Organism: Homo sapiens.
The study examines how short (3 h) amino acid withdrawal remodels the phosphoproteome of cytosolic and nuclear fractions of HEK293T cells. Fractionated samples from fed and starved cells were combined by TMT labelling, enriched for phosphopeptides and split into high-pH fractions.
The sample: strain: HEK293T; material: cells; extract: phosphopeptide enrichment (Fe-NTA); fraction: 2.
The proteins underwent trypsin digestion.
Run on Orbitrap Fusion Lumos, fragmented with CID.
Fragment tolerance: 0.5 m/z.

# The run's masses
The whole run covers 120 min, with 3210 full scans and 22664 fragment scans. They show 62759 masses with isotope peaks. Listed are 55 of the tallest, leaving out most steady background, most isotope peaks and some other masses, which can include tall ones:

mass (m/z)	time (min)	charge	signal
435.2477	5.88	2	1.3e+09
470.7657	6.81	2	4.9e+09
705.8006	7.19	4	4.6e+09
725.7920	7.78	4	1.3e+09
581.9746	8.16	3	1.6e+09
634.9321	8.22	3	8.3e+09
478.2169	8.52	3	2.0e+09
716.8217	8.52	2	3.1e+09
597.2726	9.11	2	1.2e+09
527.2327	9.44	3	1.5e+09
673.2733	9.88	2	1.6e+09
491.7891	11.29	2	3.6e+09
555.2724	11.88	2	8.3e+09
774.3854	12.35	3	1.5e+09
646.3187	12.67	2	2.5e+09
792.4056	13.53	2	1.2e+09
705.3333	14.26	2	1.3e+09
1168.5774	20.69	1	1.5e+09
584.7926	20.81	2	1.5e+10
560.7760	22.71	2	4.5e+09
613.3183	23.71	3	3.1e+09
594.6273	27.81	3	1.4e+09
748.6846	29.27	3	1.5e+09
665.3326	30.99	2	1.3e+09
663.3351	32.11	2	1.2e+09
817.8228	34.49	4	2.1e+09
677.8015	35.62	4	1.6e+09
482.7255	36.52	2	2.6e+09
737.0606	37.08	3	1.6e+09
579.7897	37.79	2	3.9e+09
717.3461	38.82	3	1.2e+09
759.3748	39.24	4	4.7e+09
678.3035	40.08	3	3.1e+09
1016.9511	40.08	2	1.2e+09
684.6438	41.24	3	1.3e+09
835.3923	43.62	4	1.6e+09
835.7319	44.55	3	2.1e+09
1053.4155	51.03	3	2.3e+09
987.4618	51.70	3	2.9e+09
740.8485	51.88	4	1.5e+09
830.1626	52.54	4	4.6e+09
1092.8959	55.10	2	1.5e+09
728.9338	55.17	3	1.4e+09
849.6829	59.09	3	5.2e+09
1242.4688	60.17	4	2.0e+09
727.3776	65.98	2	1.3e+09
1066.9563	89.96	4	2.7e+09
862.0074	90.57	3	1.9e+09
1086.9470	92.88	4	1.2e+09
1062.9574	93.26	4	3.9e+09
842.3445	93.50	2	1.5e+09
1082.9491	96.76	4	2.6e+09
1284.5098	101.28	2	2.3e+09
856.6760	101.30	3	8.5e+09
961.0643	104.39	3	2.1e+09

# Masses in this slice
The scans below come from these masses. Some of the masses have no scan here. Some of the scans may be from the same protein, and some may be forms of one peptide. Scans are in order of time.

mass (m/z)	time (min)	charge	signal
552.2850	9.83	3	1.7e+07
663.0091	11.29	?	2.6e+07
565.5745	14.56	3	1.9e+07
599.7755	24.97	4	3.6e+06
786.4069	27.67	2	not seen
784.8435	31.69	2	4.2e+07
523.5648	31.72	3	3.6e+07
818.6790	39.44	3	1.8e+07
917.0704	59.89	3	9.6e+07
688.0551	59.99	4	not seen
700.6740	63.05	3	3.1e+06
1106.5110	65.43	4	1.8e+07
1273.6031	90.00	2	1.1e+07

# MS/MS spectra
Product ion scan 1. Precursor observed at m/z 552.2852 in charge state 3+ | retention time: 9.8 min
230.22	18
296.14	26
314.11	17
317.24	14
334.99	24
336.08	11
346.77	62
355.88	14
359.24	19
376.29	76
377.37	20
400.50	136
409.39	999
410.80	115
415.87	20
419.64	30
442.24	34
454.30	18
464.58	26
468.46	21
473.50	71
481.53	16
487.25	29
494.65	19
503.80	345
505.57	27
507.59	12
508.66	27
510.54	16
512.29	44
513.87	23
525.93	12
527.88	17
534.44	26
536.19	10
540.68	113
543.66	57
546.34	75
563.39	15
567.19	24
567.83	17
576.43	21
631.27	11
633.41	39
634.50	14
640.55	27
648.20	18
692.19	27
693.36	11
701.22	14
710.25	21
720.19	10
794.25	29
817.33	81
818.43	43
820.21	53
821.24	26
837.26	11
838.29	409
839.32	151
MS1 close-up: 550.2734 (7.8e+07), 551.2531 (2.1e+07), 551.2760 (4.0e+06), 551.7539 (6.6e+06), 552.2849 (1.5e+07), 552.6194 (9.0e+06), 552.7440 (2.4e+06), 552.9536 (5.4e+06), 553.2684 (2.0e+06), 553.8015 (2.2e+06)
Plausible peptides: {"[+229.1629]-TT[+79.9663]PTQPSEQK[+229.1629]": "likely", "[+229.1629]-T[+79.9663]TPTQPSEQK[+229.1629]": "unlikely"}
Source protein: SR-related and CTD-associated factor 4 (SCAF4, O95104)
Peaks accounted for, assuming the first: 376.29: y1+, 377.37: y1+ M+1, 400.50: y5-H2O++, 409.39: y5++, 410.80: b5-H2O++, 468.46: b6++, 473.50: y6++, 512.29: b2+, 576.43: b8++, 633.41: y3+, 634.50: y3+ M+1, 640.55: b9++, 710.25: b4+, 817.33: y5+, 818.43: y5+ M+1, 838.29: b5+, 839.32: b5+ M+1

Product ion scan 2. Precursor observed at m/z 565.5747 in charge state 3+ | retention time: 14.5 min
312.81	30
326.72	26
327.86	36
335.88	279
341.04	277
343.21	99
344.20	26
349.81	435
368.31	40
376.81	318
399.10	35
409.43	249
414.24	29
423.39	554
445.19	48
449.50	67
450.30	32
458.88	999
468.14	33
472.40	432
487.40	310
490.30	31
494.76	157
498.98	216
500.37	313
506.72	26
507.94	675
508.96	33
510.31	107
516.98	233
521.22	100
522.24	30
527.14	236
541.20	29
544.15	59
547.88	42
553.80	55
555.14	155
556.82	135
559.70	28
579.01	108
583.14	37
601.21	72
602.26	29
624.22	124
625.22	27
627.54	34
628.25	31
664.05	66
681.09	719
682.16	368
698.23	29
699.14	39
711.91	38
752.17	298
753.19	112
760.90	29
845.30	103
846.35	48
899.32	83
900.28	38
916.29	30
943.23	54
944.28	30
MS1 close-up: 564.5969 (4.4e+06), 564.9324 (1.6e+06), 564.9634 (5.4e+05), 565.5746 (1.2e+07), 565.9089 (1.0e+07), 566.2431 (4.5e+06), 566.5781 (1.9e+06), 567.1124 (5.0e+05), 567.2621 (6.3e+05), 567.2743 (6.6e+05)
Plausible peptides: {"[+229.1629]-T[+79.9663]GSGSPFAGNS[+79.9663]PAR": "possible", "[+229.1629]-TGSGS[+79.9663]PFAGNS[+79.9663]PAR": "unlikely", "[+229.1629]-TGS[+79.9663]GSPFAGNS[+79.9663]PAR": "unlikely"}
Source protein: Zinc finger CCCH domain-containing protein 4 (ZC3H4, Q9UPT8)
Peaks accounted for, assuming the first: 341.04: y6++, 343.21: y3+, 376.81: y7++, 423.39: b7-H3PO4++, 458.88: b8-H3PO4++, 468.14: b2+, 472.40: b7++, 487.40: b9-H3PO4++, 498.98: y9++ or b8-H2O++, 507.94: b8++, 510.31: y4+, 527.14: a3+ or b9-H2O++, 544.15: b10-H3PO4++, 555.14: b3+, 583.14: y6-H3PO4+, 601.21: b5-H3PO4+, 602.26: b5-H3PO4+ M+1, 624.22: y5+, 625.22: y5+ M+1, 681.09: y6+, 682.16: y6+ M+1, 698.23: b6-H3PO4+, 699.14: b5+, 711.91: b13-H3PO4++, 752.17: y7+, 753.19: y7+ M+1, 845.30: b7-H3PO4+, 846.35: b7-H3PO4+ M+1, 899.32: y8+, 900.28: y8+ M+1, 943.23: b7+, 944.28: b7+ M+1

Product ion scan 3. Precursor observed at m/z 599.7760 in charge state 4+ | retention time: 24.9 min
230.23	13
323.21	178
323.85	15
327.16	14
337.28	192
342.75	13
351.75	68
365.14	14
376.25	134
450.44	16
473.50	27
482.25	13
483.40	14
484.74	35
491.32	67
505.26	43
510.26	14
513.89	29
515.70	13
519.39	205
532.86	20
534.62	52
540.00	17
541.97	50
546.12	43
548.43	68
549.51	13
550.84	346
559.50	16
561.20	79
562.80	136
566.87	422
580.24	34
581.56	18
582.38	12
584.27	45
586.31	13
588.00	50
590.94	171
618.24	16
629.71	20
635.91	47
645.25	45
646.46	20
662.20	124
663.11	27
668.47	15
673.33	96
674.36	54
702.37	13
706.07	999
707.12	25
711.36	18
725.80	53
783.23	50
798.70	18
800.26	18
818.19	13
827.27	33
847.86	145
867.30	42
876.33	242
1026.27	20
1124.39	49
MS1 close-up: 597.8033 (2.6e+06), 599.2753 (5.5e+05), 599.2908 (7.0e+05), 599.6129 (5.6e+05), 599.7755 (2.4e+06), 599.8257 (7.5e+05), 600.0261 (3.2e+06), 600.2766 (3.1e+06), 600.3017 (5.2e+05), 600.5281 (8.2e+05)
Plausible peptides: {"[+229.1629]-SK[+229.1629]PSS[+79.9663]S[+79.9663]EEDEGPGDK[+229.1629]": "unlikely", "[+229.1629]-SK[+229.1629]PS[+79.9663]S[+79.9663]SEEDEGPGDK[+229.1629]": "unlikely", "[+229.1629]-SK[+229.1629]PS[+79.9663]SS[+79.9663]EEDEGPGDK[+229.1629]": "unlikely"}
Source protein: DNA repair protein complementing XP-C cells (XPC, Q01831)
Peaks accounted for, assuming the first: 323.21: y4++, 351.75: y5++, 376.25: y1+, 491.32: y2+, 645.25: y4+, 725.80: b8++, 783.23: b9++, 827.27: b11-H3PO4++, 847.86: b10++, 876.33: b11++ or b12-H3PO4++

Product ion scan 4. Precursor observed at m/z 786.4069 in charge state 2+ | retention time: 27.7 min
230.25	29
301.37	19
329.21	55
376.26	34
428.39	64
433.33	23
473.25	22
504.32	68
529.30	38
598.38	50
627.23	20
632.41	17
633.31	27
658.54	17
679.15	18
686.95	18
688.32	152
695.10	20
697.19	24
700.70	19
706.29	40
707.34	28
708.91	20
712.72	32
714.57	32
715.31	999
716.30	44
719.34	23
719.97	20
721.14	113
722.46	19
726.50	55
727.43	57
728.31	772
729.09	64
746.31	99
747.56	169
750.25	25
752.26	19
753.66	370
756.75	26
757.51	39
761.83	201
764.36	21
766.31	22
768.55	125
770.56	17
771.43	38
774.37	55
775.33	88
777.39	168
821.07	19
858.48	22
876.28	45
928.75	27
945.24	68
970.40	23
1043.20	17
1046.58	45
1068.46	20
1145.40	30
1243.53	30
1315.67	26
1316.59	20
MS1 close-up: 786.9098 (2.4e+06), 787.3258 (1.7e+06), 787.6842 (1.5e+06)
Plausible peptides: {"[+229.1629]-VVTS[+79.9663]ENEAGK[+229.1629]": "confident"}
Source protein: Nuclear autoantigenic sperm protein (NASP, P49321)
Peaks accounted for: 329.21: b1+, 376.26: y1+, 428.39: b2+, 433.33: y2+, 473.25: y7-H3PO4++, 504.32: y3+, 529.30: b3+, 598.38: b4-H3PO4+, 633.31: y4+, 727.43: b5-H3PO4+, 747.56: y5+, 777.39: precursor-H2O++, 858.48: y6-H2O+, 970.40: b7-H3PO4+, 1046.58: y8-H3PO4+, 1068.46: b7+, 1145.40: y9-H3PO4+, 1243.53: y9+

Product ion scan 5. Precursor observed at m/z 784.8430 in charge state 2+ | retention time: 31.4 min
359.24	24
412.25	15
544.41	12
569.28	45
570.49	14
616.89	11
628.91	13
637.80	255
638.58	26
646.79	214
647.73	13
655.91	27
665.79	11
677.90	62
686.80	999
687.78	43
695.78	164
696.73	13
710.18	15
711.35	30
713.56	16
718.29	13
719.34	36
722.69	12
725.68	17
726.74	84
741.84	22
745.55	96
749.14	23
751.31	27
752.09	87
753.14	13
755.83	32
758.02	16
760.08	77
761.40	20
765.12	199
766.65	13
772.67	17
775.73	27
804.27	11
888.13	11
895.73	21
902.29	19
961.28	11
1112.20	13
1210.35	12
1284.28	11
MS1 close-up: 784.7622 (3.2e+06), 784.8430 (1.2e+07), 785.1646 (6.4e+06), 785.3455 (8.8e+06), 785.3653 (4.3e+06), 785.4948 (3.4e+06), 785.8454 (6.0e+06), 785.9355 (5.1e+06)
Plausible peptides: {"[+229.1629]-S[+79.9663]LS[+79.9663]RS[+79.9663]PLPSR": "probable"}
Source protein: Cyclin-dependent kinase 12 (CDK12, Q9NYV4)
Peaks accounted for: 359.24: y3+, 412.25: b2-H3PO4+, 569.28: y5+, 719.34: y6-NH3+, 775.73: precursor-H2O++, 902.29: b5-H3PO4+

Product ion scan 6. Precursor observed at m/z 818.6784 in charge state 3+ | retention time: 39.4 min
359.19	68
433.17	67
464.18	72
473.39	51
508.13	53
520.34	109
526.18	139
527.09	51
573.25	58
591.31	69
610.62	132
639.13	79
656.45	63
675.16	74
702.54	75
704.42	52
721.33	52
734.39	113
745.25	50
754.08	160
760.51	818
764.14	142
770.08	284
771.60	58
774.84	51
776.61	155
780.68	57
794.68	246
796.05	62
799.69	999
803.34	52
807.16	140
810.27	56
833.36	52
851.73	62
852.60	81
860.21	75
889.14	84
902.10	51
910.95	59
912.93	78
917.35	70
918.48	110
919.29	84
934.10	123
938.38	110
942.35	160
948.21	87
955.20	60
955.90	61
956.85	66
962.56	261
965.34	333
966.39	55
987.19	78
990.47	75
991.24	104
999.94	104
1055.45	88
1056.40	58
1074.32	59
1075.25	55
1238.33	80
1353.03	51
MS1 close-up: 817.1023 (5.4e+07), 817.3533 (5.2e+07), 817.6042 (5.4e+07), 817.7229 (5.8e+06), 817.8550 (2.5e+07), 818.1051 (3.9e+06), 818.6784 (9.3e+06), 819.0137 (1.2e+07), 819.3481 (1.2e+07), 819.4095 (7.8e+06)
Plausible peptides: {"[+229.1629]-QDDSPSGASYGQDYDLS[+79.9663]PSR": "probable", "[+229.1629]-QDDSPSGASYGQDYDLSPS[+79.9663]R": "unlikely"}
Source protein: Cyclin-dependent kinase 12 (CDK12, Q9NYV4)
Peaks accounted for, assuming the first: 359.19: y3+, 473.39: b2+, 526.18: y4+, 527.09: y4+ M+1, 656.45: y6-H3PO4+, 675.16: b4+, 734.39: y12++, 754.08: y6+, 760.51: b13-H2O++, 770.08: y13++, 917.35: y7+, 934.10: y17++, 942.35: y18-H3PO4++, 965.34: b16++, 991.24: y18++, 1074.32: b9+

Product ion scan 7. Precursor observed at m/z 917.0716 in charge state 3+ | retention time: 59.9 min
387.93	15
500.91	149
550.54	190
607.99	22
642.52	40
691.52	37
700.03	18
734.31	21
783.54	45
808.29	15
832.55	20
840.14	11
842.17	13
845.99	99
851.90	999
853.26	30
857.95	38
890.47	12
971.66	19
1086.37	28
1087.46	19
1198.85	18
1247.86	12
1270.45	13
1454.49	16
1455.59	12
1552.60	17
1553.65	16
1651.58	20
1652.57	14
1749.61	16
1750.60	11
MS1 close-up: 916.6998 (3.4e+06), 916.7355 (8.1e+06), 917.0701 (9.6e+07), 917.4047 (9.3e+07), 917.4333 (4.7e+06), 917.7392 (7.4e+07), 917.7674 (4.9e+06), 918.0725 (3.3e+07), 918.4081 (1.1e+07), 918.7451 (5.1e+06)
Plausible peptides: {"[+229.1629]-SAYQEYDS[+79.9663]DS[+79.9663]DVPEELK[+229.1629]R": "confident"}
Source protein: Syndetin (VPS50, Q96JG6)
Peaks accounted for: 500.91: y6++, 550.54: y7++, 607.99: y8++, 642.52: y9-H3PO4++, 691.52: y9++, 783.54: y11-H3PO4++, 808.29: b5+, 832.55: y11++, 1086.37: b7+, 1087.46: b7+ M+1, 1270.45: b9-H3PO4+, 1552.60: b11-H3PO4+, 1553.65: b11-H3PO4+ M+1, 1651.58: b12-H3PO4+, 1652.57: b12-H3PO4+ M+1, 1749.61: b12+, 1750.60: b12+ M+1

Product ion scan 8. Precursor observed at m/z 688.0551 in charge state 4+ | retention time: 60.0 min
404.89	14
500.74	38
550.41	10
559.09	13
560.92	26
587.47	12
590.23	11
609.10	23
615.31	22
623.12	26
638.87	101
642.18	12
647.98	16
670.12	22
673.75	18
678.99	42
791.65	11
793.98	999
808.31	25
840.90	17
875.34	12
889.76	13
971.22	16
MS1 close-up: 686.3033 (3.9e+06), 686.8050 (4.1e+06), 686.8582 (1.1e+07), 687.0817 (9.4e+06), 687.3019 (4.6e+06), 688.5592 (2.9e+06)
Plausible peptides: {"[+229.1629]-SAYQEYDS[+79.9663]DS[+79.9663]DVPEELK[+229.1629]R": "probable"}
Source protein: Syndetin (VPS50, Q96JG6)
Peaks accounted for: 500.74: y6++, 560.92: y12-H3PO4+++, 615.31: y13-H3PO4+++, 678.99: b4+, 808.31: b5+

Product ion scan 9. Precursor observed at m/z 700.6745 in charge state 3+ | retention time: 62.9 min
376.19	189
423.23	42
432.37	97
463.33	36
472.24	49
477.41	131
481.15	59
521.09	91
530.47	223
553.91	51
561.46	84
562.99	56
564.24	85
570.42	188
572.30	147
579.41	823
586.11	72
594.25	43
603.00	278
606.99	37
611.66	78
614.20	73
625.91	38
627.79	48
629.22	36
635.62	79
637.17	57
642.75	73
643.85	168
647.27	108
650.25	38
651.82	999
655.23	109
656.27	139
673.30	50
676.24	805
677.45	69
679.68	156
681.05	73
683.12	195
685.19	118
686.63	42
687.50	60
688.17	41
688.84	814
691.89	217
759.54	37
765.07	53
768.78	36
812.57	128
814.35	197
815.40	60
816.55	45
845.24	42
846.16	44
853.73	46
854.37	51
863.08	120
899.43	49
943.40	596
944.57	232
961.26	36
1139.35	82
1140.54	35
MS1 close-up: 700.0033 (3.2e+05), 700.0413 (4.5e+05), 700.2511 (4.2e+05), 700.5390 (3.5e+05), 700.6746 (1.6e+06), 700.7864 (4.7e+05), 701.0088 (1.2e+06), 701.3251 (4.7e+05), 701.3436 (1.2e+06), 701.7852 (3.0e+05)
Plausible peptides: {"[+229.1629]-NDILEEPVDS[+79.9663]DSTK[+229.1629]": "confident"}
Source protein: Zinc finger protein 644 (ZNF644, Q9H582)
Peaks accounted for: 376.19: y1+, 432.37: y6-H3PO4++, 477.41: y2+, 521.09: b7++, 530.47: y8-H3PO4++ or y7++, 561.46: b8-H2O++, 564.24: y3+, 570.42: b8++ or y8-H2O++, 572.30: b3+, 579.41: y8++, 627.79: b9++, 643.85: y9++, 685.19: b4+, 765.07: y11++, 768.78: b11++, 812.57: b12++ or y12-H2O++, 814.35: b5+, 815.40: b5+ M+1, 846.16: y5+, 863.08: b13++, 943.40: b6+, 944.57: b6+ M+1, 961.26: y6+, 1139.35: b8+ or y8-H2O+

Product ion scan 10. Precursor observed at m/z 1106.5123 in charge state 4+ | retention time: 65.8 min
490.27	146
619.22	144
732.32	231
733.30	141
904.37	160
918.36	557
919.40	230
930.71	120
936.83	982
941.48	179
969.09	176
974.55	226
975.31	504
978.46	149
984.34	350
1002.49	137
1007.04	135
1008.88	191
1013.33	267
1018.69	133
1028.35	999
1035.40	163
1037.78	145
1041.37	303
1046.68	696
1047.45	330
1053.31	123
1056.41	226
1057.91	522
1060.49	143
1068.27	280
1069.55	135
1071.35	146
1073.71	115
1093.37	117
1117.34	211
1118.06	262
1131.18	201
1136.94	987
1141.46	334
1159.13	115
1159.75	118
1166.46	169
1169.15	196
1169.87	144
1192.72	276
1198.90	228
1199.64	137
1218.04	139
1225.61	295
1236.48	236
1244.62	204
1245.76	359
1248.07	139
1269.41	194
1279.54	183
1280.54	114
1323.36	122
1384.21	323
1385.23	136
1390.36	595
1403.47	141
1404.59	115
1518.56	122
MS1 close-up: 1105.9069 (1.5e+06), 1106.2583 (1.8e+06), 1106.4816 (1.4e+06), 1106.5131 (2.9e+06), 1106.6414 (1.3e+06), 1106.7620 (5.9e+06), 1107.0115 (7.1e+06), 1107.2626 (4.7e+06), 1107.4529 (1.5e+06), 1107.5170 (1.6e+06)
Plausible peptides: {"[+229.1629]-EGEETEGS[+79.9663]EEDDK[+229.1629]ENDK[+229.1629]TEEMPNDSVLENK[+229.1629]": "possible", "[+229.1629]-EGEET[+79.9663]EGSEEDDK[+229.1629]ENDK[+229.1629]TEEMPNDSVLENK[+229.1629]": "possible"}
Source protein: Nuclear autoantigenic sperm protein (NASP, P49321)
Peaks accounted for, assuming the first: 490.27: y2+, 619.22: y3+, 732.32: y4+, 733.30: y4+ M+1, 904.37: b6+, 918.36: y6+, 919.40: y6+ M+1, 936.83: y18+++, 975.31: y19+++, 984.34: b20-H3PO4+++, 1013.33: y20+++, 1046.68: y14++, 1056.41: y21+++, 1131.18: b23+++, 1141.46: y24-H3PO4+++, 1166.46: b16++, 1225.61: y17++, 1244.62: y9+, 1403.47: b11-H3PO4+, 1404.59: b11-H3PO4+ M+1, 1518.56: b12-H3PO4+

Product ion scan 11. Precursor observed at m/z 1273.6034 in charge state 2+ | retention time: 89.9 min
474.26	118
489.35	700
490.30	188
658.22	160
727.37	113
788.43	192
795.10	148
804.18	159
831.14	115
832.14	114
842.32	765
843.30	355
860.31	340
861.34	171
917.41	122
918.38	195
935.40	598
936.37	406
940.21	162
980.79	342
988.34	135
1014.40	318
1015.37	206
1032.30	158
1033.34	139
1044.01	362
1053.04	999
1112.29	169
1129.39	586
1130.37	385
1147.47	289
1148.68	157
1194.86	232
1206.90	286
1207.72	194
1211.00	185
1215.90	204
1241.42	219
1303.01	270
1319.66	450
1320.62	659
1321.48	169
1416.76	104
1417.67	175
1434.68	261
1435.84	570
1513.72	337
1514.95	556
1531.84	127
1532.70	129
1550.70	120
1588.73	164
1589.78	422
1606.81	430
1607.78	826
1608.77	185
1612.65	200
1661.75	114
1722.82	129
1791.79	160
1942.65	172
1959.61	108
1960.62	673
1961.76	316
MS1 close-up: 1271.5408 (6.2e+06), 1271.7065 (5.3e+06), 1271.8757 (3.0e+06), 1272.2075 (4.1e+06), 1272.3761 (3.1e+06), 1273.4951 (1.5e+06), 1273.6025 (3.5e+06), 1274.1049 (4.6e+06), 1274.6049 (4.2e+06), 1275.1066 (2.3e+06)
Plausible peptides: {"[+229.1629]-DEALS[+79.9663]DGDDLRDFPSDLK[+229.1629]": "confident"}
Source protein: DNA repair protein complementing XP-C cells (XPC, Q01831)
Peaks accounted for: 474.26: b2+, 489.35: y2+, 490.30: y2+ M+1, 658.22: b4+, 727.37: b5-H3PO4+, 788.43: y5+, 795.10: y12-H2O++, 804.18: y12++, 831.14: b13-H3PO4++, 842.32: b6-H3PO4+, 843.30: b6-H3PO4+ M+1, 917.41: y6-H2O+, 918.38: y6-NH3+, 935.40: y6+, 936.37: y6+ M+1, 940.21: b6+, 980.79: b16-H3PO4++, 1014.40: b8-H3PO4+, 1015.37: b8-H3PO4+ M+1, 1112.29: b8+, 1129.39: b9-H3PO4+, 1130.37: b9-H3PO4+ M+1, 1206.90: y8+, 1207.72: y8+ M+1, 1319.66: y9+, 1416.76: y10-H2O+, 1417.67: y10-NH3+, 1434.68: y10+, 1513.72: b12-H3PO4+, 1531.84: y11-H2O+, 1532.70: y11-H2O+ M+1, 1588.73: y12-H2O+, 1606.81: y12+, 1942.65: b15+

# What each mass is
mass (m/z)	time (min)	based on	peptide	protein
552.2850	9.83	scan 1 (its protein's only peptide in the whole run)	[+229.1629]-TT[+79.9663]PTQPSEQK[+229.1629] (site uncertain)	SCAF4 (rests on one peptide)
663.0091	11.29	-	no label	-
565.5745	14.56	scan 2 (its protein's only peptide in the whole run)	[+229.1629]-T[+79.9663]GSGSPFAGNS[+79.9663]PAR (site uncertain)	ZC3H4 (rests on one peptide)
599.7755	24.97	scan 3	[+229.1629]-SK[+229.1629]PSS[+79.9663]S[+79.9663]EEDEGPGDK[+229.1629] (site uncertain)	XPC
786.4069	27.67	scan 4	[+229.1629]-VVTS[+79.9663]ENEAGK[+229.1629]	NASP
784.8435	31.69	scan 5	[+229.1629]-S[+79.9663]LS[+79.9663]RS[+79.9663]PLPSR	CDK12
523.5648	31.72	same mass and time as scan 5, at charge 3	[+229.1629]-S[+79.9663]LS[+79.9663]RS[+79.9663]PLPSR	CDK12
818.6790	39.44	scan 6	[+229.1629]-QDDSPSGASYGQDYDLS[+79.9663]PSR (site uncertain)	CDK12
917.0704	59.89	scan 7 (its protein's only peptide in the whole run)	[+229.1629]-SAYQEYDS[+79.9663]DS[+79.9663]DVPEELK[+229.1629]R	VPS50 (rests on one peptide)
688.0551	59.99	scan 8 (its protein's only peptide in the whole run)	[+229.1629]-SAYQEYDS[+79.9663]DS[+79.9663]DVPEELK[+229.1629]R	VPS50 (rests on one peptide)
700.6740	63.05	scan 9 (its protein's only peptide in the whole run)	[+229.1629]-NDILEEPVDS[+79.9663]DSTK[+229.1629]	ZNF644 (rests on one peptide)
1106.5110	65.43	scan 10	[+229.1629]-EGEETEGS[+79.9663]EEDDK[+229.1629]ENDK[+229.1629]TEEMPNDSVLENK[+229.1629] (site uncertain)	NASP
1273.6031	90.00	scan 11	[+229.1629]-DEALS[+79.9663]DGDDLRDFPSDLK[+229.1629]	XPC

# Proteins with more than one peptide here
- Scans 3 and 11: 2 peptides of DNA repair protein complementing XP-C cells (XPC, Q01831). These scans cover residues 90-107 and 394-408 of its 940 residues.
- Scans 4 and 10: 2 peptides of Nuclear autoantigenic sperm protein (NASP, P49321). These scans cover residues 318-327 and 473-502 of its 788 residues.
- Scans 5 and 6: 2 peptides of Cyclin-dependent kinase 12 (CDK12, Q9NYV4). These scans cover residues 233-252 and 341-350 of its 1490 residues.